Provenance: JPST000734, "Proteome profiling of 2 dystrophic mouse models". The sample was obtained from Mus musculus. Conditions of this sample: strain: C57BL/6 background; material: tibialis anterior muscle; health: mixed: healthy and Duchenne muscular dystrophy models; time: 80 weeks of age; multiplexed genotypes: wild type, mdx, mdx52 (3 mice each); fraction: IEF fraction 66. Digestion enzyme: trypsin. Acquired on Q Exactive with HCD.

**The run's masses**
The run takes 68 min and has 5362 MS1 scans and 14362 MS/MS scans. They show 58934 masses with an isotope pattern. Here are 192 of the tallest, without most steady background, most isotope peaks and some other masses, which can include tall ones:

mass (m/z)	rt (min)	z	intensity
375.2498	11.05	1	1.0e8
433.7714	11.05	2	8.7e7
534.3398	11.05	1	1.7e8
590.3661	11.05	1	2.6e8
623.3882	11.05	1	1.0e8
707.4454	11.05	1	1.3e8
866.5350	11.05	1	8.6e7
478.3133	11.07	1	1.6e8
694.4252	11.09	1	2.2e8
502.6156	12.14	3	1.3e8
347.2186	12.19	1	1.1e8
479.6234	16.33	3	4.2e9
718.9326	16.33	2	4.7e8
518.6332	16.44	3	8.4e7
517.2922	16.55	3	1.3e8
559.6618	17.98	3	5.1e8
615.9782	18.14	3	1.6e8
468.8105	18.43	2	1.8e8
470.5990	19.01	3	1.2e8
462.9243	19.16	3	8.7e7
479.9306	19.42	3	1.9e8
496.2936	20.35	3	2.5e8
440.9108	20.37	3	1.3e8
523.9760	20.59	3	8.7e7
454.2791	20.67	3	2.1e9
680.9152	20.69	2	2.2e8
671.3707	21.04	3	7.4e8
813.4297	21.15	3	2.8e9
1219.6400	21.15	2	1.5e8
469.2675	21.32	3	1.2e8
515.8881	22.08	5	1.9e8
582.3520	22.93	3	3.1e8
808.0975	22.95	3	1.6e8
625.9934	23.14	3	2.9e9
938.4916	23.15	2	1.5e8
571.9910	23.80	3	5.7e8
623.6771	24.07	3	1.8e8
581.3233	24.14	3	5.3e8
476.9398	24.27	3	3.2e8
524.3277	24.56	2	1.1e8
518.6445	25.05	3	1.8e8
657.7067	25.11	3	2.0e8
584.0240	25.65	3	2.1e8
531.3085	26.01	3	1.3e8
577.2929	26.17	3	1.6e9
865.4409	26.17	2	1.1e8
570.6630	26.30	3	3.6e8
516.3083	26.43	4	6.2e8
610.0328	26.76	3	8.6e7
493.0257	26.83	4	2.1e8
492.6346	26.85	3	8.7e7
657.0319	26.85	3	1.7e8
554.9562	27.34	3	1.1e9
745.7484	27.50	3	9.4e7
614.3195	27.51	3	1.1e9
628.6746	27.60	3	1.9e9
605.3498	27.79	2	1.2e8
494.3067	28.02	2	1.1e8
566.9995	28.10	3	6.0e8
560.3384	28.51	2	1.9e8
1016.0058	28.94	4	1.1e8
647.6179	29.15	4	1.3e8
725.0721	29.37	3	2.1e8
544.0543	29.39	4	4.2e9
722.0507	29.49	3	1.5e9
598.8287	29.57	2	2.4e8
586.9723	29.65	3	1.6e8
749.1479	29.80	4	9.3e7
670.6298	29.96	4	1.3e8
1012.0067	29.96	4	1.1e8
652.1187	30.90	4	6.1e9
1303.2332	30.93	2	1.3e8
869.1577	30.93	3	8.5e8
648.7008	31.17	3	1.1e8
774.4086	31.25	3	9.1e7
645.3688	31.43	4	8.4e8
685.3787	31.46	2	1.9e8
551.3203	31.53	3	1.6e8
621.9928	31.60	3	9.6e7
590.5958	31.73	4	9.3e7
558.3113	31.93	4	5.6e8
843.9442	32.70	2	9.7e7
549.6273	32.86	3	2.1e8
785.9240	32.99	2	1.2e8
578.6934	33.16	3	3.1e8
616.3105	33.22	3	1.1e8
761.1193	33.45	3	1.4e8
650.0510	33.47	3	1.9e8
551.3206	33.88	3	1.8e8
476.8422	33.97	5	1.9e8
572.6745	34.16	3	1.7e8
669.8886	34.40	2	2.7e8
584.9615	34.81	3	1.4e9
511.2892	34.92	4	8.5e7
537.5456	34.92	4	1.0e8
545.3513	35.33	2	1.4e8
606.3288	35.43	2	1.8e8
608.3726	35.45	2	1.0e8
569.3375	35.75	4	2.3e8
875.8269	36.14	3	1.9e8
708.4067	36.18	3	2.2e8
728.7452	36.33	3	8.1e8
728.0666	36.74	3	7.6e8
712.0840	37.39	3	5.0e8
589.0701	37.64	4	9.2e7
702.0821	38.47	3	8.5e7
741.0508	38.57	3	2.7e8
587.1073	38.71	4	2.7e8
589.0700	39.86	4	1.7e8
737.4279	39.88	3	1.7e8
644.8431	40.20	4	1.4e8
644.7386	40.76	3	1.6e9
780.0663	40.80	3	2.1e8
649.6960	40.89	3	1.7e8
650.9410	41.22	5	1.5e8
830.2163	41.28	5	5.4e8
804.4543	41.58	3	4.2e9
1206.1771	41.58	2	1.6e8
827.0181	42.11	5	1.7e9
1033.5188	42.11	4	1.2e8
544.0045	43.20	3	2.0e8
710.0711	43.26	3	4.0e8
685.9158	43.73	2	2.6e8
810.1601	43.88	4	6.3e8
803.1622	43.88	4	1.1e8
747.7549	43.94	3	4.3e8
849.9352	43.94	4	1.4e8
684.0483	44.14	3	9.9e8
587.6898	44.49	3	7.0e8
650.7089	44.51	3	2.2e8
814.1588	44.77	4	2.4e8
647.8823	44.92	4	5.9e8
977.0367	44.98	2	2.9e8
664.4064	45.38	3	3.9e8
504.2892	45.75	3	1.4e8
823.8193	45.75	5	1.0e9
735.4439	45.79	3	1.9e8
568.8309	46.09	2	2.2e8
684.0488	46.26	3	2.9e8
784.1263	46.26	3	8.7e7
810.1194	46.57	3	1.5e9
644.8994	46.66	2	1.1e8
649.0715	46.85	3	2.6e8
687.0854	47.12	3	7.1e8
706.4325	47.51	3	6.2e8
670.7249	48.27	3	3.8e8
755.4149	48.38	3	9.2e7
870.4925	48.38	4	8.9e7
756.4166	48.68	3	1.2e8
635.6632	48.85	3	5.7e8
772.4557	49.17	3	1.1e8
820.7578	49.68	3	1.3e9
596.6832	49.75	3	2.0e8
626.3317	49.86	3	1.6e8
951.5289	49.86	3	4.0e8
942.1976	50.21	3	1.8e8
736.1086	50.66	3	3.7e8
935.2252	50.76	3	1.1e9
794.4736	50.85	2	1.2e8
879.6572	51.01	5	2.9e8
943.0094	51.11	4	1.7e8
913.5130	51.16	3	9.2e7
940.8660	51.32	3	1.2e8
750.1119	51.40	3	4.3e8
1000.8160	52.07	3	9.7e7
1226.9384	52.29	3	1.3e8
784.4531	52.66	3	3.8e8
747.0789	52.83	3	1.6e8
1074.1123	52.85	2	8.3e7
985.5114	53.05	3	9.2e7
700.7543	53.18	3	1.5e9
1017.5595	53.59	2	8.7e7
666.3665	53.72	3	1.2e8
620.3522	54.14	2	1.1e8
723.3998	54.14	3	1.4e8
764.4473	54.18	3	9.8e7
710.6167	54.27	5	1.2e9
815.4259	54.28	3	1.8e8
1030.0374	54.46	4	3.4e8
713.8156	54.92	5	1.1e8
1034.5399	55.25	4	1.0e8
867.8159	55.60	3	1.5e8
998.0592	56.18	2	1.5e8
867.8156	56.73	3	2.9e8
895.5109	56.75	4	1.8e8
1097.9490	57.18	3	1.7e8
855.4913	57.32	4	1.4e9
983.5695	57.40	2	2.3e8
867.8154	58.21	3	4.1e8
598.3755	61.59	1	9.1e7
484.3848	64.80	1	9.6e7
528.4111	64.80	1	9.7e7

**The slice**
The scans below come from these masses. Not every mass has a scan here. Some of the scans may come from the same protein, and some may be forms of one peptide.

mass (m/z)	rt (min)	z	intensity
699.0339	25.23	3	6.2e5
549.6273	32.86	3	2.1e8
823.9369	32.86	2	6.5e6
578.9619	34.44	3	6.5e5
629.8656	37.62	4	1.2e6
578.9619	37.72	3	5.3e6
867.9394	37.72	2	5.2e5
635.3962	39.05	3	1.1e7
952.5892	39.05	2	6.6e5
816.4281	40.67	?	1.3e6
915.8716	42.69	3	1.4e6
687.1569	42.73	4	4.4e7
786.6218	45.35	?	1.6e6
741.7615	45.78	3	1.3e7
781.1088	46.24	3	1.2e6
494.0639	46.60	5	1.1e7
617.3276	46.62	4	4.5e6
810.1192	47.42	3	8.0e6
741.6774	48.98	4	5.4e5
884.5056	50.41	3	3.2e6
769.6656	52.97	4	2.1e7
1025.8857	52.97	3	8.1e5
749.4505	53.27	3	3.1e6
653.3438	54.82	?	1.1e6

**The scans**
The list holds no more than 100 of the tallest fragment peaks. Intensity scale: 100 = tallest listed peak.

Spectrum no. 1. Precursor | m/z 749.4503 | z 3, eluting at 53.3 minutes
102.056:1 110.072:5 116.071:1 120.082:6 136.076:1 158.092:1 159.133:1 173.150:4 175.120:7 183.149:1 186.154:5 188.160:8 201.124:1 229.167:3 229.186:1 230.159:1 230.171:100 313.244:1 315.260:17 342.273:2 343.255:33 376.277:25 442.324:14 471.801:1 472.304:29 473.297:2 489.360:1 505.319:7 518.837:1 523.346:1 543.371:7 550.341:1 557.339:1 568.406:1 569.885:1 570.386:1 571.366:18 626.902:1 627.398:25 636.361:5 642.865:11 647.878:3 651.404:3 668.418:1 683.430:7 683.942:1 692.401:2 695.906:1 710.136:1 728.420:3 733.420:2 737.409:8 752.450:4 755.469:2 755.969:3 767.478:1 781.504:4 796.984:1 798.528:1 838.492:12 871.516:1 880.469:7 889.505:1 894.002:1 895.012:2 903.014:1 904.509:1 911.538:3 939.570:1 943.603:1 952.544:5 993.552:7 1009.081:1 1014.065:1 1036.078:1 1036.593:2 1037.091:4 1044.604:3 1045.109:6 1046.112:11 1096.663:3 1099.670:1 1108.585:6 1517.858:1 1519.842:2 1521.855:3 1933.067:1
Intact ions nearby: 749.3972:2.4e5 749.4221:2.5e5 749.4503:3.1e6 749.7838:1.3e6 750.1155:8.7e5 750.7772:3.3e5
Peak annotations: 102.056 = imm E, 230.171 = whole tag, 315.260 = a1, 343.255 = b1, 376.277 = y1, 442.324 = b2, 473.297 = int(K(+229.16)D), 505.319 = y2, 543.371 = a3, 568.406 = int(PLK(+229.16)), 569.885 = b6²⁺, 570.386 = b6²⁺ iso1, 571.366 = b3, 627.398 = b7²⁺, 636.361 = y3, 668.418 = b4, 683.430 = int(PLK(+229.16)D), 683.942 = b8²⁺, 733.420 = y8²⁺, 737.409 = y4, 755.469 = b9²⁺, 781.504 = b5, 796.984 = b10-H2O²⁺, 838.492 = y10²⁺, 871.516 = b11²⁺, 880.469 = y5, 894.002 = y11-H2O²⁺, 903.014 = y11²⁺, 939.570 = int(PLK(+229.16)DIE(+14.02)), 952.544 = y12²⁺, 993.552 = y6, 1108.585 = y7
Candidates: {"(+229.16)-IVEPLK(+229.16)DIE(+14.02)TMEK(+229.16)": 0.90}
Source protein: Titin (Ttn, A2ASS6)

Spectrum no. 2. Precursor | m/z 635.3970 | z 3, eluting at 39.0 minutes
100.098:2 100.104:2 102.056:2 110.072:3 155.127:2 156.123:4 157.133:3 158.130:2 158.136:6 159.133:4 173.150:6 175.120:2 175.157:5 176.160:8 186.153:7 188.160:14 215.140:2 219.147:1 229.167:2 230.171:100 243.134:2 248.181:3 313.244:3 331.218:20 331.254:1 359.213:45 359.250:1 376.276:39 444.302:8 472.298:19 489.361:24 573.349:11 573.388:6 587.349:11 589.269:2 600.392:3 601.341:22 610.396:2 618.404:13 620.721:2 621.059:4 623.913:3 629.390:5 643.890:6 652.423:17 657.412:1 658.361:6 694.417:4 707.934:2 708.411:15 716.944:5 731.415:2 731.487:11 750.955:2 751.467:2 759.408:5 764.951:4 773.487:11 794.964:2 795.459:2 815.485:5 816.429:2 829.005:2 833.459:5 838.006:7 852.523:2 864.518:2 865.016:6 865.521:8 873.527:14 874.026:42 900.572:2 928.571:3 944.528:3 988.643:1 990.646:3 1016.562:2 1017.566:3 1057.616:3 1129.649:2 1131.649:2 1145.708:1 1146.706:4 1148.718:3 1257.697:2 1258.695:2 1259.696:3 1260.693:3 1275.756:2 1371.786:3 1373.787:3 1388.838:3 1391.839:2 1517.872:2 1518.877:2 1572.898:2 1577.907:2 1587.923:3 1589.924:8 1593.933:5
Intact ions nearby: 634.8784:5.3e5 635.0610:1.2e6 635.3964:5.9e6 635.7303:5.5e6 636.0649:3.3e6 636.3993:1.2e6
Peak annotations: 102.056 = imm E, 215.140 = int(LE-CO), 230.171 = whole tag, 243.134 = int(LE), 331.218 = a1, 359.213 = b1, 359.250 = y1-NH3, 376.276 = y1, 444.302 = a2, 472.298 = b2, 489.361 = y2, 573.349 = a3, 573.388 = y6²⁺, 587.349 = b7²⁺, 600.392 = y3-H2O, 601.341 = b3, 618.404 = y3, 623.913 = y7²⁺, 629.390 = p-H2O³⁺, 643.890 = b8²⁺, 652.423 = y8²⁺, 657.412 = int(GK(+229.16)LE), 658.361 = b4, 707.934 = y9-H2O²⁺, 708.411 = b9²⁺, 716.944 = y9²⁺, 731.415 = a5, 731.487 = y4, 759.408 = b5, 764.951 = b10²⁺, 773.487 = y10²⁺, 816.429 = b6
Candidates: {"(+229.16)-ELEGTGK(+229.16)LEIK(+229.16)": 0.99}
Source protein: Titin (Ttn, A2ASS6)

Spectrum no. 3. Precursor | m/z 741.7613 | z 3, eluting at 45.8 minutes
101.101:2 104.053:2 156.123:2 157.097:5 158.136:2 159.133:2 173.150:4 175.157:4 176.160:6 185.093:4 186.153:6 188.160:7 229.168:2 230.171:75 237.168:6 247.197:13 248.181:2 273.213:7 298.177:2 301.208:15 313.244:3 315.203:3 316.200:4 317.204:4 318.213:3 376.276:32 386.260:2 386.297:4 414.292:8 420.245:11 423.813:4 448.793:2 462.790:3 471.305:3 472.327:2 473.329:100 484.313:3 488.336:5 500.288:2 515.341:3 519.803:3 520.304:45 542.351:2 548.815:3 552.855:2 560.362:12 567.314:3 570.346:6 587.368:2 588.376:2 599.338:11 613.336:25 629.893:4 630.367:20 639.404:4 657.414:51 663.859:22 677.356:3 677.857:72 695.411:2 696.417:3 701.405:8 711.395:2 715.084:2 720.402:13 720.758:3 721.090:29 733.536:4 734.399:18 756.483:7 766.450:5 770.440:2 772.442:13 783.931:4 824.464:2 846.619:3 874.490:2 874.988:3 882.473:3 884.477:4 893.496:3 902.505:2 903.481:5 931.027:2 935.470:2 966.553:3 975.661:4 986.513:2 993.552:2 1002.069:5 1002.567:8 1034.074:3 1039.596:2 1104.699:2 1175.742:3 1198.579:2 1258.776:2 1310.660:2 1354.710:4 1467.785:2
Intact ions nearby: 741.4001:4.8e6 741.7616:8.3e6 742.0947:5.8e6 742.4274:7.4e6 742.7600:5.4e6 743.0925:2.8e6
Peak annotations: 157.097 = int(PS-CO), 185.093 = int(PS), 230.171 = whole tag, 237.168 = y2²⁺, 376.276 = y1, 420.245 = b1, 462.790 = b3²⁺, 473.329 = y2, 520.304 = b4²⁺, 542.351 = y3-H2O, 548.815 = b5²⁺, 560.362 = y3, 567.314 = b2, 613.336 = b6²⁺, 639.404 = y4-H2O, 657.414 = y4, 677.857 = b7²⁺, 734.399 = b8²⁺, 756.483 = y5, 783.931 = b9²⁺, 1039.596 = b4, 1354.710 = b7, 1467.785 = b8
Candidates: {"(+229.16)-W(+3.99)FK(+229.16)DGEEIVPSPK(+229.16)": 0.90}
Source protein: Titin (Ttn, A2ASS6)

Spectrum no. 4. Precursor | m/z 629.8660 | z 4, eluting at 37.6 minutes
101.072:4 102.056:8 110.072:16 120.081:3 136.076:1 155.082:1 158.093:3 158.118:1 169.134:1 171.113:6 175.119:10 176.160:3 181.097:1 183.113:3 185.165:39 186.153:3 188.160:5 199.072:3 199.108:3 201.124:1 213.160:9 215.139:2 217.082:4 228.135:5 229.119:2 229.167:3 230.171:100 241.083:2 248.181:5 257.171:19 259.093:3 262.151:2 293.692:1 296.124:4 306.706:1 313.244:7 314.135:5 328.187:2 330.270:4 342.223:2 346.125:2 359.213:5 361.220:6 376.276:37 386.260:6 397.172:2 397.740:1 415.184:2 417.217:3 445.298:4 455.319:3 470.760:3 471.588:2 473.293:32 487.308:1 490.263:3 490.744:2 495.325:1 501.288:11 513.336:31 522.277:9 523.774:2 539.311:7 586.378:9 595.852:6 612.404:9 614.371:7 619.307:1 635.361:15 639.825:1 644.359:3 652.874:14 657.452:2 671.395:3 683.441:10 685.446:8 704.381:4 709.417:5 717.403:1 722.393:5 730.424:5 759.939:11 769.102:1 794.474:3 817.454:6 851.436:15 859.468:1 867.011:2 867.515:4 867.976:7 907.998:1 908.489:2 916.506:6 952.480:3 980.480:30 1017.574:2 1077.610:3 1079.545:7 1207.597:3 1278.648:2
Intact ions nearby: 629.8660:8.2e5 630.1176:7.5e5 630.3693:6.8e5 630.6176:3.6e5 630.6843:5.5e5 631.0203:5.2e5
Peak annotations: 102.056 = imm E, 158.093 = y1-NH3, 175.119 = y1, 185.165 = a2, 213.160 = b2, 230.171 = whole tag, 262.151 = y2, 296.124 = int(PTD-H2O), 314.135 = int(PTD), 328.187 = b3, 361.220 = y3, 415.184 = int(PTDT), 490.263 = y4, 539.311 = y7²⁺, 586.378 = int(IDK(+229.16)), 595.852 = y8²⁺, 619.307 = y5, 644.359 = y9-NH3²⁺, 652.874 = y9²⁺, 657.452 = a4, 671.395 = int(DK(+229.16)PT), 685.446 = b4, 709.417 = y10²⁺, 717.403 = int(TK(+229.16)EE), 730.424 = y15³⁺, 759.939 = y11²⁺, 817.454 = y12²⁺, 859.468 = y13-NH3²⁺, 867.976 = y13²⁺, 907.998 = y14-NH3²⁺, 916.506 = y14²⁺, 1077.610 = y7
Candidates: {"VIDK(+229.16)PTDTLNITK(+229.16)EEVSR": 0.99}
Source protein: Titin (Ttn, A2ASS6)

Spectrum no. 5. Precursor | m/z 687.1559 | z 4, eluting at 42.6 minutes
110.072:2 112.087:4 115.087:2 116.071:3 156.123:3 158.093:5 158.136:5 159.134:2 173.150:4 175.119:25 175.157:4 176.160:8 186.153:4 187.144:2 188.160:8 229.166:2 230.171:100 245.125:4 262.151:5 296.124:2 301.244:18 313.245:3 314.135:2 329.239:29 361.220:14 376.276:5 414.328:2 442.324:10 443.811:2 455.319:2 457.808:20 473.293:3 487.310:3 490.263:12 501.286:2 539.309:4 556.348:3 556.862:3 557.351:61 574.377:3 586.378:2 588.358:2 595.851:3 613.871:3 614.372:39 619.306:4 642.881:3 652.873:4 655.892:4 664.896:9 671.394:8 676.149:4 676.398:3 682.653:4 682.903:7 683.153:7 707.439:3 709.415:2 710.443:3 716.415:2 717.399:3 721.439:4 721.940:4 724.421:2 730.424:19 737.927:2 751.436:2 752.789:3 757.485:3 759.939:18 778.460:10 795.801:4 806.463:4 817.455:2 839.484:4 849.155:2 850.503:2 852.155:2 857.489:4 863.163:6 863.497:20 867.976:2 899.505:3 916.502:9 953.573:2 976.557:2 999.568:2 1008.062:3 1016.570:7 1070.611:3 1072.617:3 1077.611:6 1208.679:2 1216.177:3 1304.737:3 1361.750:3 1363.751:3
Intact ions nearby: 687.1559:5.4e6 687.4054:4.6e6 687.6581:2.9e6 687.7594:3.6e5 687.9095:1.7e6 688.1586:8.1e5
Compared with scan 4, this peptide measures about 229.16 Da heavier. Recurring here: scan 4's y8²⁺, y9²⁺, y10²⁺, y11²⁺, y12²⁺, y13²⁺, y14²⁺ and y15³⁺. Shifted by that mass: that scan's b2 to 442.324, b3 to 557.351.
Peak annotations: 112.087 = imm R-NH3, 158.093 = y1-NH3, 175.119 = y1, 230.171 = whole tag, 245.125 = y2-NH3, 262.151 = y2, 296.124 = int(PTD-H2O), 301.244 = a1, 314.135 = int(PTD), 329.239 = b1, 361.220 = y3, 414.328 = a2, 442.324 = b2, 455.319 = int(K(+229.16)P), 457.808 = b4²⁺, 473.293 = int(DK(+229.16)), 487.310 = int(K(+229.16)E), 490.263 = y4, 539.309 = y7²⁺, 556.862 = b6²⁺, 557.351 = b3, 586.378 = int(IDK(+229.16)), 588.358 = int(TK(+229.16)E), 595.851 = y8²⁺, 614.372 = b7²⁺, 619.306 = y5, 652.873 = y9²⁺, 655.892 = b8-H2O²⁺, 664.896 = b8²⁺, 671.394 = int(DK(+229.16)PT), 682.653 = p-H2O⁴⁺, 682.903 = p-NH3⁴⁺, 683.153 = p-NH3⁴⁺ iso1, 709.415 = y10²⁺, 717.399 = int(TK(+229.16)EE), 721.439 = b9²⁺, 721.940 = b9²⁺ iso1, 730.424 = y15³⁺, 752.789 = b14³⁺, 759.939 = y11²⁺, 778.460 = b10²⁺, 795.801 = b15³⁺, 806.463 = y17³⁺, 817.455 = y12²⁺, 867.976 = y13²⁺, 916.502 = y14²⁺, 976.557 = y6, 1077.611 = y7, 1304.737 = y9
Candidates: {"(+229.16)-VIDK(+229.16)PTDTLNITK(+229.16)EEVSR": 0.99}
Source protein: Titin (Ttn, A2ASS6)

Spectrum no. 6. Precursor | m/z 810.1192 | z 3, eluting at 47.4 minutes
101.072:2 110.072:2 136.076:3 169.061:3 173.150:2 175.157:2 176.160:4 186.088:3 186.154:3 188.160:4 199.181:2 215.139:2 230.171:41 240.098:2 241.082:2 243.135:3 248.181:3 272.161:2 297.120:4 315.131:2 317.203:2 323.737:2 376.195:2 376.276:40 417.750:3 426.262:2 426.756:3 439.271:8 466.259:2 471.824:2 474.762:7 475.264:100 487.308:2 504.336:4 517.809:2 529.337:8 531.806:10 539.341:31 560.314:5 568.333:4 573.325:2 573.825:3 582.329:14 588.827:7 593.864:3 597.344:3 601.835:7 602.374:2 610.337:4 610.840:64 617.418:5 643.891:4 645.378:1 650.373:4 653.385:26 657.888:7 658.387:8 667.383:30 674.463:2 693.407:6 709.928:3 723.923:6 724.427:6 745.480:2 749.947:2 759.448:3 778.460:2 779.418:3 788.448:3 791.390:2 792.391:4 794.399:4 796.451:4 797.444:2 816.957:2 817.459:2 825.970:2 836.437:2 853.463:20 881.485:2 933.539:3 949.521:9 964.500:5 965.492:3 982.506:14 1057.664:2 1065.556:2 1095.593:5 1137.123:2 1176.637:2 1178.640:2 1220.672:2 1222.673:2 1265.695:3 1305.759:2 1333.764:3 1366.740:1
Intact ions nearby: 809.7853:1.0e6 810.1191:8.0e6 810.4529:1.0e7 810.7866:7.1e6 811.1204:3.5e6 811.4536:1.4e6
Peak annotations: 101.072 = imm Q, 136.076 = imm Y, 186.088 = int(GQ), 215.139 = int(IT), 230.171 = whole tag, 243.135 = int(IE), 272.161 = int(ITG), 297.120 = int(EGQ-H2O), 315.131 = int(EGQ), 317.203 = b1, 376.276 = y1, 417.750 = b3²⁺, 466.259 = b4-H2O²⁺, 475.264 = b4²⁺, 531.806 = b5²⁺, 539.341 = y2, 573.325 = b6-H2O²⁺, 573.825 = b6-H2O²⁺ iso1, 582.329 = b6²⁺, 601.835 = b7-H2O²⁺, 610.840 = b7²⁺, 650.373 = y3-H2O, 667.383 = b8²⁺, 674.463 = b2, 723.923 = b9²⁺, 724.427 = b9²⁺ iso1, 779.418 = y4-NH3, 788.448 = b10²⁺, 816.957 = b11²⁺, 817.459 = b3-NH3, 836.437 = y5-NH3, 853.463 = y5, 949.521 = b4, 964.500 = y6-H2O, 982.506 = y6, 1095.593 = y7, 1220.672 = b7, 1265.695 = y9, 1305.759 = a8, 1333.764 = b8, 1366.740 = y10
Candidates: {"(+229.16)-SK(+229.16)C(+57.02)DITGLIEGQEYK(+229.16)": 0.99}
Source protein: Titin (Ttn, A2ASS6)

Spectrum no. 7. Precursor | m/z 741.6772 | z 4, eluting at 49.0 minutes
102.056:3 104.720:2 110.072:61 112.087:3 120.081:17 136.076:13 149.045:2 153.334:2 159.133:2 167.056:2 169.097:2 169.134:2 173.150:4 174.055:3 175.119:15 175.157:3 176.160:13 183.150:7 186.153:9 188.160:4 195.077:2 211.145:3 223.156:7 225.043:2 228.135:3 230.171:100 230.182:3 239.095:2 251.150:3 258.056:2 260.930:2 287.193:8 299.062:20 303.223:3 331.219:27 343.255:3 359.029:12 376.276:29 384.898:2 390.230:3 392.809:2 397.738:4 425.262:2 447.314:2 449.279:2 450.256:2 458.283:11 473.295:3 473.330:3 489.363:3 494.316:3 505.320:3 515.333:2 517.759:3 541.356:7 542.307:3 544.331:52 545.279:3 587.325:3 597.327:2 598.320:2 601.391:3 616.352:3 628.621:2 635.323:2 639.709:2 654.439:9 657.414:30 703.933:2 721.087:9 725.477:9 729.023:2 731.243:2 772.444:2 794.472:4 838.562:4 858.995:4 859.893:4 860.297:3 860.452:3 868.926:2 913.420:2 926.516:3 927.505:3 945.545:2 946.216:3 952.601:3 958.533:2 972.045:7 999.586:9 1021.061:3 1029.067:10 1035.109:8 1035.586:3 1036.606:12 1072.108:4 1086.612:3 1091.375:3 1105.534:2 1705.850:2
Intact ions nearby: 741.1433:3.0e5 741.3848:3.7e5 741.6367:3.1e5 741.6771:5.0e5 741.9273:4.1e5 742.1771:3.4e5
Peak annotations: 102.056 = imm E, 110.072 = imm H, 112.087 = imm R-NH3, 230.171 = whole tag, 303.223 = a1, 331.219 = b1, 376.276 = y1, 397.738 = y5²⁺, 473.295 = y2, 541.356 = b3, 544.331 = y3, 654.439 = b4, 657.414 = y4, 725.477 = b5, 794.472 = y5, 838.562 = b6, 858.995 = b14²⁺, 952.601 = b7, 972.045 = b16²⁺, 1029.067 = b17²⁺
Candidates: {"(+229.16)-TPILAINPIDRPGEPENLHIAD(-18.01)K(+229.16)": 0.90}
Source protein: Titin (Ttn, A2ASS6)

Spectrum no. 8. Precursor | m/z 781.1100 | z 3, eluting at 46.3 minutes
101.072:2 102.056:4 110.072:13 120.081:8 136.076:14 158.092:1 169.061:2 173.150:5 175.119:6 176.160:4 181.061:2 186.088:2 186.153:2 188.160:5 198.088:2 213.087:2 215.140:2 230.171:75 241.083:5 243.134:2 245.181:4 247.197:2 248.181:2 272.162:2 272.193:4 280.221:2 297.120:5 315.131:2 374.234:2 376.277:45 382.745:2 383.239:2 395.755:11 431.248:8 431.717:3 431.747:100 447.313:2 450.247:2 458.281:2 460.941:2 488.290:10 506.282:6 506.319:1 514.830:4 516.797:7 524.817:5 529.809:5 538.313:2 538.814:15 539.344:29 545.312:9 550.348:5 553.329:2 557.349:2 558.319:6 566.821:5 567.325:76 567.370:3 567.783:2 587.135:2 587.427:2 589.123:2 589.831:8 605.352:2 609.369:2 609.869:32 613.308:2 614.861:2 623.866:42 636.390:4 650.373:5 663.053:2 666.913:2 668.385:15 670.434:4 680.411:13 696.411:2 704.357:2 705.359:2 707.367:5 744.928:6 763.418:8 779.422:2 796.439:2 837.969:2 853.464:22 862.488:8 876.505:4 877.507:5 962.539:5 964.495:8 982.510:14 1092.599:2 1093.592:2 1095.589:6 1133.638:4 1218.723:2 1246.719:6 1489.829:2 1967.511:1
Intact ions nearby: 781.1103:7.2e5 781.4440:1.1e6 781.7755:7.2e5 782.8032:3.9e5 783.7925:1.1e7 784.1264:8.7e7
Against scan 6, this peptide measures about 87.03 Da lighter. Recurring here: that scan's y1, y2, y5, y6 and y7. Shifted by that mass, divided by the ion's charge: that scan's b2 to 587.427 (b1 here), b3²⁺ to 374.234 (b2²⁺ here), b4 to 862.488 (b3 here), b4²⁺ to 431.747 (b3²⁺ here), b5²⁺ to 488.290 (b4²⁺ here).
Peak annotations: 101.072 = imm Q, 102.056 = imm E, 136.076 = imm Y, 158.092 = int(GQ-CO), 186.088 = int(GQ), 215.140 = int(IT), 230.171 = whole tag, 243.134 = int(IE), 272.162 = int(ITG), 297.120 = int(EGQ-H2O), 315.131 = int(EGQ), 374.234 = b2²⁺, 376.277 = y1, 431.747 = b3²⁺, 488.290 = b4²⁺, 529.809 = b5-H2O²⁺, 538.814 = b5²⁺, 539.344 = y2, 558.319 = b6-H2O²⁺, 567.325 = b6²⁺, 587.427 = b1, 614.861 = b7-H2O²⁺, 623.866 = b7²⁺, 650.373 = y3-H2O, 668.385 = y3, 680.411 = b8²⁺, 744.928 = b9²⁺, 779.422 = y4-NH3, 796.439 = y4, 853.464 = y5, 862.488 = b3, 964.495 = y6-H2O, 982.510 = y6, 1095.589 = y7, 1133.638 = b6, 1218.723 = a7, 1246.719 = b7
Candidates: {"(+229.16)-K(+229.16)C(+57.02)DITGLIEGQEYK(+229.16)": 0.99}
Source protein: Titin (Ttn, A2ASS6)

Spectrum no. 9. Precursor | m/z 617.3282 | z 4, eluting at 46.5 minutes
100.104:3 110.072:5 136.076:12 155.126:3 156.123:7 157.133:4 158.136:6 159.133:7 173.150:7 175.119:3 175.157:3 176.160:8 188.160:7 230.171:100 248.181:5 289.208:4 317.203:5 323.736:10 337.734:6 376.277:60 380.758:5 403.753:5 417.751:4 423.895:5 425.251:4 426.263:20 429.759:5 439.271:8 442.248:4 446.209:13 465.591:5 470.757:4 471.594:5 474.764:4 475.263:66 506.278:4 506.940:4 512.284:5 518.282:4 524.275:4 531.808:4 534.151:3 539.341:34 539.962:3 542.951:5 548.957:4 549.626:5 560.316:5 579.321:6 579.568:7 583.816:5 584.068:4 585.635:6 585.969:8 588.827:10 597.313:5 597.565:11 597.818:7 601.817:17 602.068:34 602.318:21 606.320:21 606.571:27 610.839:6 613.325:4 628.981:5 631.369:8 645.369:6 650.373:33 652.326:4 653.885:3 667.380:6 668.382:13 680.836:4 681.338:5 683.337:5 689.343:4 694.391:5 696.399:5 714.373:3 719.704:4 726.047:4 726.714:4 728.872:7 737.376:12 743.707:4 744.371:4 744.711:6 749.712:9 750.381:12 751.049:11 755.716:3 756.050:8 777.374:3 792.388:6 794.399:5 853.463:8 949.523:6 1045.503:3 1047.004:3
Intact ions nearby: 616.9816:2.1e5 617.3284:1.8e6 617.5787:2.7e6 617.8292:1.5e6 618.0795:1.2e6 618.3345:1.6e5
Relative to scan 6, the neutral mass is about 37.95 Da heavier. Shared peaks include scan 6's b4, b4²⁺, b5²⁺, b7²⁺, b8²⁺, y1, y2 and y5.
Peak annotations: 136.076 = imm Y, 230.171 = whole tag, 289.208 = a1, 317.203 = b1, 337.734 = b2²⁺, 376.277 = y1, 417.751 = b3²⁺, 475.263 = b4²⁺, 531.808 = b5²⁺, 539.341 = y2, 610.839 = b7²⁺, 650.373 = y3-H2O, 652.326 = y9²⁺, 667.380 = b8²⁺, 668.382 = y3, 750.381 = y11-H2O²⁺, 853.463 = y5, 949.523 = b4
Candidates: {"(+229.16)-SK(+229.16)C(+57.02)DITGLIEGQEYK(+229.16) with a calcium ion in place of two protons (+37.947 Da) (unlocalised)": 0.90}
Source protein: Titin (Ttn, A2ASS6)

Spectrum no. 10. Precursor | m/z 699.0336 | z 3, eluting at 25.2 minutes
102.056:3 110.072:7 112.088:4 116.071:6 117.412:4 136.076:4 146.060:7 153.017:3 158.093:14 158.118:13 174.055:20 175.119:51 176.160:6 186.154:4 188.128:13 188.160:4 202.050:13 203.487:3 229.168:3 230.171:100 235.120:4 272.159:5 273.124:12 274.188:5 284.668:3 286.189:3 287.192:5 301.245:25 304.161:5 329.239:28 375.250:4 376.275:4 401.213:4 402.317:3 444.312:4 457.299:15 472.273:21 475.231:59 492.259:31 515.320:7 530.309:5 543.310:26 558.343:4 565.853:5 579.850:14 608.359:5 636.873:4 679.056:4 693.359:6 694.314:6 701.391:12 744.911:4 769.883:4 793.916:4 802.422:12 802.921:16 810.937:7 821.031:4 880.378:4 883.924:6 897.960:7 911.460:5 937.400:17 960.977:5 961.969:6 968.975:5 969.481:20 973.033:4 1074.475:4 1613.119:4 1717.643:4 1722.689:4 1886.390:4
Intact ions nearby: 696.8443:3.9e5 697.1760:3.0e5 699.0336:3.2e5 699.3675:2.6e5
Peak annotations: 102.056 = imm E, 112.088 = imm R-NH3, 158.093 = y1-NH3, 175.119 = y1, 230.171 = whole tag, 274.188 = y2, 301.245 = a1, 329.239 = b1, 457.299 = b2, 475.231 = y3-NH3, 492.259 = y3, 515.320 = b5²⁺, 558.343 = b3, 579.850 = b6²⁺, 608.359 = b7²⁺, 636.873 = b8²⁺, 693.359 = p-NH3³⁺, 694.314 = y5, 701.391 = b9²⁺, 744.911 = b10²⁺, 793.916 = b11-NH3²⁺, 802.422 = b11²⁺, 802.921 = b11²⁺ iso1, 880.378 = y7, 883.924 = y13²⁺, 911.460 = b12²⁺, 937.400 = y8, 960.977 = b13²⁺
Candidates: {"(+229.16)-VQTK(+229.16)NEGGESDW(+31.99)VR": 0.90}
Source protein: Titin (Ttn, A2ASS6)

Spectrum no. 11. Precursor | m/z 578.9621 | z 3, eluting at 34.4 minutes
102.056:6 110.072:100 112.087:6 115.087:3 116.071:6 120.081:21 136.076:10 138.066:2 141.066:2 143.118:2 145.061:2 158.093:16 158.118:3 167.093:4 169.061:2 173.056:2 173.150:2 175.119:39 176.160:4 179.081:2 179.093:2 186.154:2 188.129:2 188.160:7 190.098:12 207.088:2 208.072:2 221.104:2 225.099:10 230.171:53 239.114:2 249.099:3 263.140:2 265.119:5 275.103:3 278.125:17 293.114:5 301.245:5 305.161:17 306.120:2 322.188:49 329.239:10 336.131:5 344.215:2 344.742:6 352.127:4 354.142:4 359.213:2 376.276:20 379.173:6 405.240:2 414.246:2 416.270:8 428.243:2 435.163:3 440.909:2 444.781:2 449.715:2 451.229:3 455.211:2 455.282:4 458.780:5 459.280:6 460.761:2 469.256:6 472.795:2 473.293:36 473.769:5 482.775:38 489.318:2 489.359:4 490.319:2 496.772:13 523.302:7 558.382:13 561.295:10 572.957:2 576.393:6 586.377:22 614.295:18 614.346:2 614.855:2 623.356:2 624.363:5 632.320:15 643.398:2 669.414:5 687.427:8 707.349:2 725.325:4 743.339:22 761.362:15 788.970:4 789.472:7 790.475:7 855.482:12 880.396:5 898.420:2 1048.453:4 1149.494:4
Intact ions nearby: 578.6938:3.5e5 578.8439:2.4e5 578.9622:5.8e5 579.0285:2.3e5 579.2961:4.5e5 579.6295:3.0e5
Peak annotations: 102.056 = imm E, 110.072 = imm H, 112.087 = imm R-NH3, 120.081 = imm F, 136.076 = imm Y, 141.066 = int(E(-18.01)G-CO), 145.061 = int(SG), 158.093 = y1-NH3, 169.061 = int(E(-18.01)G), 175.119 = y1, 230.171 = whole tag, 265.119 = int(EY-CO), 275.103 = int(EY-H2O), 293.114 = int(EY), 301.245 = a1, 305.161 = y2-NH3, 306.120 = int(E(-18.01)GH), 322.188 = y2, 329.239 = b1, 416.270 = b2, 435.163 = int(E(-18.01)GHE), 451.229 = y3, 455.282 = b3-H2O, 473.293 = b3, 496.772 = b8²⁺, 558.382 = a4, 561.295 = b9²⁺, 572.957 = p-H2O³⁺, 586.377 = b4, 614.295 = y4, 669.414 = b5-H2O, 687.427 = b5, 707.349 = b11²⁺, 725.325 = y5-H2O, 743.339 = y5, 855.482 = b7, 880.396 = y6, 1048.453 = y8, 1149.494 = y9
Candidates: {"(+229.16)-VSGLTE(-18.01)GHEYEFR": 0.85}
Source protein: Titin (Ttn, A2ASS6)

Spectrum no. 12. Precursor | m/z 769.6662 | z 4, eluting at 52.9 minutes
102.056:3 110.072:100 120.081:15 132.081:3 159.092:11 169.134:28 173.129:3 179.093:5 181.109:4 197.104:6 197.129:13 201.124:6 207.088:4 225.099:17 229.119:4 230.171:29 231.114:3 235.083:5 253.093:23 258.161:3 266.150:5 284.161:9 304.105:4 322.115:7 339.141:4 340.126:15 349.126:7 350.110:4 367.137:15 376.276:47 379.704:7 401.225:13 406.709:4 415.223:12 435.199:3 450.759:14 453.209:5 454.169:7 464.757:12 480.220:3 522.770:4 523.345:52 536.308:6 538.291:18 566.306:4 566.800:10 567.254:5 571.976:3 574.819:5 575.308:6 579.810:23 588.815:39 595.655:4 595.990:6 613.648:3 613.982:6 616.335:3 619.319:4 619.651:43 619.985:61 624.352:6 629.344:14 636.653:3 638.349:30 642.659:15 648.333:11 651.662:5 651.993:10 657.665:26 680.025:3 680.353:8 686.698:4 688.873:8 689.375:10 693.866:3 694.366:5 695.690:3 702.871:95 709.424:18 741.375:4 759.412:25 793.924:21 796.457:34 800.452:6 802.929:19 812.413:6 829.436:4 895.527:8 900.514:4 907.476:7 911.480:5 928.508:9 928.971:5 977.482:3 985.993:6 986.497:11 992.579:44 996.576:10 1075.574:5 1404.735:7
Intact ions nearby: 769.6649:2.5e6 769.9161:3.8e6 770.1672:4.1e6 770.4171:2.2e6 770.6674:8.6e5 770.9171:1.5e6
Peak annotations: 102.056 = imm E, 110.072 = imm H, 120.081 = imm F, 159.092 = imm W, 169.134 = int(PV-CO), 173.129 = int(TV-CO), 197.104 = int(SH-CO), 197.129 = int(PV), 201.124 = int(TV), 207.088 = int(SH-H2O), 225.099 = int(SH), 229.119 = int(VE), 230.171 = whole tag, 253.093 = int(HD), 258.161 = b2²⁺, 266.150 = int(PVS-H2O), 284.161 = int(PVS), 322.115 = int(SHD-H2O), 340.126 = int(SHD), 367.137 = int(HDN), 376.276 = y1, 379.704 = b4²⁺, 406.709 = b5-NH3²⁺, 415.223 = b5²⁺, 453.209 = int(LSHD), 454.169 = int(SHDN), 464.757 = b6²⁺, 480.220 = int(HDNI), 523.345 = y2, 538.291 = b7²⁺, 579.810 = b8-H2O²⁺, 588.815 = b8²⁺, 619.651 = b14³⁺, 619.985 = b14³⁺ iso1, 629.344 = b9-H2O²⁺, 638.349 = b9²⁺, 657.665 = b15³⁺, 693.866 = b10-H2O²⁺, 694.366 = b10-H2O²⁺ iso1, 702.871 = b10²⁺, 709.424 = y3, 741.375 = b4-NH3, 759.412 = b11²⁺, 793.924 = b12-H2O²⁺, 796.457 = y4, 802.929 = b12²⁺, 812.413 = b5-NH3, 829.436 = b5, 895.527 = y5, 900.514 = a6, 911.480 = b6-NH3, 928.508 = b6, 928.971 = b14²⁺, 977.482 = b15-NH3²⁺, 985.993 = b15²⁺, 986.497 = b15²⁺ iso1, 992.579 = y6, 1075.574 = b7, 1404.735 = b10
Candidates: {"(+229.16)-ERENAVFTVELSHDNIPVSWFK(+229.16)": 0.98}
Source protein: Titin (Ttn, A2ASS6)

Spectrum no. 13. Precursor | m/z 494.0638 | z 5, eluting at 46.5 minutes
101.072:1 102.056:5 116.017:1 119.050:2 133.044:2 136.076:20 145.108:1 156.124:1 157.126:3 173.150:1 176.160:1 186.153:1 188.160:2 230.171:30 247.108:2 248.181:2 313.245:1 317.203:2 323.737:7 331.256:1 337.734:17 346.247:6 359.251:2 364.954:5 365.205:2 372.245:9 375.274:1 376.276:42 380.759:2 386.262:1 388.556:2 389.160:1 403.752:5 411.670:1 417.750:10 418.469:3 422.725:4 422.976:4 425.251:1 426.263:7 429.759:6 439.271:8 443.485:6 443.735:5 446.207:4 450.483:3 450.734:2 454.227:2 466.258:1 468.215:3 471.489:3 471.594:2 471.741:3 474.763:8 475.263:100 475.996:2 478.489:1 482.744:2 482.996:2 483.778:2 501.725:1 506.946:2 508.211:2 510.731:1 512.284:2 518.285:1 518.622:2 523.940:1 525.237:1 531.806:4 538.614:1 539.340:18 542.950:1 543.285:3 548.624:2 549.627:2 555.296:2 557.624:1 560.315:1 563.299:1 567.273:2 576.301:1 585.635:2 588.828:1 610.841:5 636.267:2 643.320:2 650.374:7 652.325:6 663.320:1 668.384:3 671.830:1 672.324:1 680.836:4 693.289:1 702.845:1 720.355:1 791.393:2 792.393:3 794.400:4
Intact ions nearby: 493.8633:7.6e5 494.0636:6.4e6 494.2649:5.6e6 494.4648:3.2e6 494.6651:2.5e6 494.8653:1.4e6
The same neutral mass as scan 9, in a different charge state and at about the same time. A modification may sit on another residue here, which would move the fragments between the two sites. The peaks in common include that scan's b2²⁺, b3²⁺, b4²⁺, b5²⁺, b7²⁺, y1, y2 and y9²⁺.
Peak annotations: 101.072 = imm Q, 102.056 = imm E, 133.044 = imm C(cam), 136.076 = imm Y, 230.171 = whole tag, 317.203 = b1, 337.734 = b2²⁺, 359.251 = y1-NH3, 376.276 = y1, 417.750 = b3²⁺, 446.207 = y5²⁺, 466.258 = b4-H2O²⁺, 475.263 = b4²⁺, 501.725 = y6-H2O²⁺, 510.731 = y6²⁺, 531.806 = b5²⁺, 539.340 = y2, 567.273 = y7²⁺, 610.841 = b7²⁺, 643.320 = y9-H2O²⁺, 652.325 = y9²⁺, 702.845 = y10²⁺
Candidates: {"(+229.16)-SK(+229.16)C(+57.02)DITGLIEGQEYK(+229.16) plus a calcium ion in place of two protons (+37.947 Da), site not determined": 0.90}
Source protein: Titin (Ttn, A2ASS6)

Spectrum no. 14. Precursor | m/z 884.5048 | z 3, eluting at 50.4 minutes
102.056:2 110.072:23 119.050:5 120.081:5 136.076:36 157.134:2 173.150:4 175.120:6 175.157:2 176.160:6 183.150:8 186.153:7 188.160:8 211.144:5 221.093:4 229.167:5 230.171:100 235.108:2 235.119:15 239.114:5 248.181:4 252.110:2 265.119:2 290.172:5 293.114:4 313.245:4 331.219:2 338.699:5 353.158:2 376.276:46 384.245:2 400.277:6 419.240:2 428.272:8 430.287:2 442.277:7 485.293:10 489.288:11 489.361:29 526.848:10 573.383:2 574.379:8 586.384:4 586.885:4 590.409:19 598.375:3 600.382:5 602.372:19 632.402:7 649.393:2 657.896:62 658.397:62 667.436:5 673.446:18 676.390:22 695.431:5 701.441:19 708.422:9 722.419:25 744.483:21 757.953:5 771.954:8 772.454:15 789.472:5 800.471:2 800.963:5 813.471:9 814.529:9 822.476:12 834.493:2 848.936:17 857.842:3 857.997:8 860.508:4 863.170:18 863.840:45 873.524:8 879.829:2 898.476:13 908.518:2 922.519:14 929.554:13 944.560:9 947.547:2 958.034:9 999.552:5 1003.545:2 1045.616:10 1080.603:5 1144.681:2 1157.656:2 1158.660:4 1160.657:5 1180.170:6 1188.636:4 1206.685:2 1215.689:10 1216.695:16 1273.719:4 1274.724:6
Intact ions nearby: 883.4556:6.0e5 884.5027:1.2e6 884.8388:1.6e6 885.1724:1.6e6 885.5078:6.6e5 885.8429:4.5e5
Peak annotations: 102.056 = imm E, 120.081 = imm F, 230.171 = whole tag, 376.276 = y1, 400.277 = a2, 428.272 = b2, 485.293 = b3, 489.361 = y2, 526.848 = b6²⁺, 573.383 = y3-NH3, 590.409 = y3, 600.382 = b7²⁺, 657.896 = b8²⁺, 658.397 = b8²⁺ iso1, 667.436 = a5, 673.446 = y4-CH4SO, 695.431 = b5, 722.419 = b9²⁺, 744.483 = y5-CH4SO, 771.954 = b10²⁺, 813.471 = b11-H2O²⁺, 822.476 = b11²⁺, 857.997 = b12²⁺, 863.170 = p-CH4SO³⁺, 873.524 = y6-CH4SO, 922.519 = b13²⁺, 944.560 = y7-CH4SO, 958.034 = b14²⁺, 1045.616 = y8-CH4SO, 1144.681 = y9-CH4SO, 1273.719 = y10-CH4SO, 1274.724 = y10-CH4SO iso1
Candidates: {"(+229.16)-PTGPIK(+229.16)FDEVTAEAM(+15.99)TLK(+229.16)": 0.99}
Source protein: Titin (Ttn, A2ASS6)

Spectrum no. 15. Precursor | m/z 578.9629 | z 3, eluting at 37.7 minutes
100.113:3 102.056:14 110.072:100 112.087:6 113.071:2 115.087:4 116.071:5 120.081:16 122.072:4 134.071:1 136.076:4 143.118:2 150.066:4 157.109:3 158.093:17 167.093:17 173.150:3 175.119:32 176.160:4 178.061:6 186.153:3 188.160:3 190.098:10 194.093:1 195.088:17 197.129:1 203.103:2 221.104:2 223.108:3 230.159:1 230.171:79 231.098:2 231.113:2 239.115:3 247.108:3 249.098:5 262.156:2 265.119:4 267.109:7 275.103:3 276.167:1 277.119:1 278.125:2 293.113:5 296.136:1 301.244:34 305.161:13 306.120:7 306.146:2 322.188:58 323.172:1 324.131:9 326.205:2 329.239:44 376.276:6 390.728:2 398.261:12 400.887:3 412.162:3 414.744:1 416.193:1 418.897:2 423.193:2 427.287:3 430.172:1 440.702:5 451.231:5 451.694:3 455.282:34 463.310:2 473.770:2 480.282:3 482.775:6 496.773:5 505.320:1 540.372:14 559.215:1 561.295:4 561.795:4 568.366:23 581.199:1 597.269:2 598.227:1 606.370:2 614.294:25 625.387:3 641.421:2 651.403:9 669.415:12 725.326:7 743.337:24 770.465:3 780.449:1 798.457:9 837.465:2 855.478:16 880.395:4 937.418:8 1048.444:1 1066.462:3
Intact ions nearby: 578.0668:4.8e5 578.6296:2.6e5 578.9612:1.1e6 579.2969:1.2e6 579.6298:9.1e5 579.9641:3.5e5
The same precursor as scan 11, but 3 min later. A modification may sit on another residue here, which would move the fragments between the two sites. Shared peaks include scan 11's b8²⁺, b9²⁺, y1, y2, y3, y4, y5 and y6.
Peak annotations: 102.056 = imm E, 110.072 = imm H, 112.087 = imm R-NH3, 120.081 = imm F, 136.076 = imm Y, 157.109 = y1-H2O, 158.093 = y1-NH3, 167.093 = int(GH-CO), 175.119 = y1, 195.088 = int(GH), 203.103 = int(TE-CO), 230.171 = whole tag, 231.098 = int(TE), 239.115 = int(HE-CO), 249.098 = int(HE-H2O), 265.119 = int(EY-CO), 267.109 = int(HE), 275.103 = int(EY-H2O), 277.119 = int(EF), 293.113 = int(EY), 301.244 = a1, 305.161 = y2-NH3, 306.120 = int(EGH-H2O), 322.188 = y2, 324.131 = int(EGH), 329.239 = b1, 398.261 = b2, 412.162 = int(HEY-H2O), 427.287 = a3, 430.172 = int(HEY), 440.702 = y6²⁺, 451.231 = y3, 455.282 = b3, 496.773 = b8²⁺, 540.372 = a4, 559.215 = int(HEYE), 561.295 = b9²⁺, 561.795 = b9²⁺ iso1, 568.366 = b4, 597.269 = y4-NH3, 614.294 = y4, 641.421 = a5, 651.403 = b5-H2O, 669.415 = b5, 725.326 = y5-H2O, 743.337 = y5, 770.465 = a6, 780.449 = b6-H2O, 798.457 = b6, 837.465 = b7-H2O, 855.478 = b7, 880.395 = y6, 937.418 = y7, 1048.444 = y8-H2O, 1066.462 = y8
Candidates: {"(+229.16)-VS(-18.01)GLTEGHEYEFR": 0.90}
Source protein: Titin (Ttn, A2ASS6)

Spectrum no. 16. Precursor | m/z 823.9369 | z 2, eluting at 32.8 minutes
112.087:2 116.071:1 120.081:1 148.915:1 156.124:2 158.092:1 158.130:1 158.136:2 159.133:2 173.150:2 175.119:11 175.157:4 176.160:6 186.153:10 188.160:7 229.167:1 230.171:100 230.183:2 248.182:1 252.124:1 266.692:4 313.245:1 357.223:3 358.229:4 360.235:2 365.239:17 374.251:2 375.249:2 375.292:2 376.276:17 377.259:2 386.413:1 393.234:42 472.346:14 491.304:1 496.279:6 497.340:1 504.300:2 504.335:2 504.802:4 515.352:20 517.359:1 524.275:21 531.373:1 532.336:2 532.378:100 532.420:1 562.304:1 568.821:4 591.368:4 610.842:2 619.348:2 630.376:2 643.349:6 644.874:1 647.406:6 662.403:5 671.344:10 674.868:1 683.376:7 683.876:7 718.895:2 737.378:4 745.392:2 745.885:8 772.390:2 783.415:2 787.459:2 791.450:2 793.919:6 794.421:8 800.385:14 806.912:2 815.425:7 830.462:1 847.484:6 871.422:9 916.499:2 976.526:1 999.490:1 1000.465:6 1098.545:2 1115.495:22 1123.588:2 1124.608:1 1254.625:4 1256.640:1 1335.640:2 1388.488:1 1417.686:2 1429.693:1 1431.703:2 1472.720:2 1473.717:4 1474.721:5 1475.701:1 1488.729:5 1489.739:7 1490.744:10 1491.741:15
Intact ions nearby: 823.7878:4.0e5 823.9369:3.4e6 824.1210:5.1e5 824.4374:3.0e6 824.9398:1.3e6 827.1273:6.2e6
Peak annotations: 112.087 = imm R-NH3, 120.081 = imm F, 158.092 = y1-NH3, 175.119 = y1, 230.171 = whole tag, 365.239 = a1, 393.234 = b1, 496.279 = a2, 515.352 = y2-NH3, 524.275 = b2, 532.378 = y2, 562.304 = y7²⁺, 630.376 = y3-NH3, 643.349 = a3, 647.406 = y3, 671.344 = b3, 772.390 = a4, 800.385 = b4, 815.425 = p-NH3²⁺, 830.462 = y5-NH3, 847.484 = y5, 871.422 = b5, 976.526 = y6, 1000.465 = b6, 1115.495 = b7, 1123.588 = y7, 1254.625 = y8
Candidates: {"(+229.16)-YMFEAEDK(+229.16)R": 0.99}
Source protein: Titin (Ttn, A2ASS6)

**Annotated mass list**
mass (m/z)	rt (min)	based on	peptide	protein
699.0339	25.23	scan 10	(+229.16)-VQTK(+229.16)NEGGESDW(+31.99)VR	Ttn
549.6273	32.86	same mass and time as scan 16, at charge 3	(+229.16)-YMFEAEDK(+229.16)R	Ttn
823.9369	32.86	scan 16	(+229.16)-YMFEAEDK(+229.16)R	Ttn
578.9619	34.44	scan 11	(+229.16)-VSGLTE(-18.01)GHEYEFR	Ttn
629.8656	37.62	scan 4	VIDK(+229.16)PTDTLNITK(+229.16)EEVSR	Ttn
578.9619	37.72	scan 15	(+229.16)-VS(-18.01)GLTEGHEYEFR	Ttn
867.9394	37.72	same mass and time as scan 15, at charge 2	(+229.16)-VS(-18.01)GLTEGHEYEFR	Ttn
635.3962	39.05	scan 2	(+229.16)-ELEGTGK(+229.16)LEIK(+229.16)	Ttn
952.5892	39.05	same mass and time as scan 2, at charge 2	(+229.16)-ELEGTGK(+229.16)LEIK(+229.16)	Ttn
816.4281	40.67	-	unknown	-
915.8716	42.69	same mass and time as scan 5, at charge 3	(+229.16)-VIDK(+229.16)PTDTLNITK(+229.16)EEVSR	Ttn
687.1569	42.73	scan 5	(+229.16)-VIDK(+229.16)PTDTLNITK(+229.16)EEVSR	Ttn
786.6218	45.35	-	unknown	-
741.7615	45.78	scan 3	(+229.16)-W(+3.99)FK(+229.16)DGEEIVPSPK(+229.16)	Ttn
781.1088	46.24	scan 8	(+229.16)-K(+229.16)C(+57.02)DITGLIEGQEYK(+229.16)	Ttn
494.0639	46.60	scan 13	(+229.16)-SK(+229.16)C(+57.02)DITGLIEGQEYK(+229.16) with a calcium ion in place of two protons (+37.947 Da) (unlocalised)	Ttn
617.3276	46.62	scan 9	(+229.16)-SK(+229.16)C(+57.02)DITGLIEGQEYK(+229.16) with a calcium ion in place of two protons (+37.947 Da) (unlocalised)	Ttn
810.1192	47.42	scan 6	(+229.16)-SK(+229.16)C(+57.02)DITGLIEGQEYK(+229.16)	Ttn
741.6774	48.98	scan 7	(+229.16)-TPILAINPIDRPGEPENLHIAD(-18.01)K(+229.16)	Ttn
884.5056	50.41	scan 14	(+229.16)-PTGPIK(+229.16)FDEVTAEAM(+15.99)TLK(+229.16)	Ttn
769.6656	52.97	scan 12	(+229.16)-ERENAVFTVELSHDNIPVSWFK(+229.16)	Ttn
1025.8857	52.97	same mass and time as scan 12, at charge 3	(+229.16)-ERENAVFTVELSHDNIPVSWFK(+229.16)	Ttn
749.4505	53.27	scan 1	(+229.16)-IVEPLK(+229.16)DIE(+14.02)TMEK(+229.16)	Ttn
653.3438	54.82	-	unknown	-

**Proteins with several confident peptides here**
- Scans 1, 2, 3, 4, 5, 6, 7, 8, 9, 10, 11, 12, 13, 14, 15 and 16: 12 peptides of Titin (Ttn, A2ASS6). These scans cover residues 13483-13495, 13698-13706, 13731-13752, 14525-14537, 17041-17055, 17227-17244, 19879-19901, 19964-19977, 21868-21885, 23290-23300 and 23505-23517 of its 35213 residues.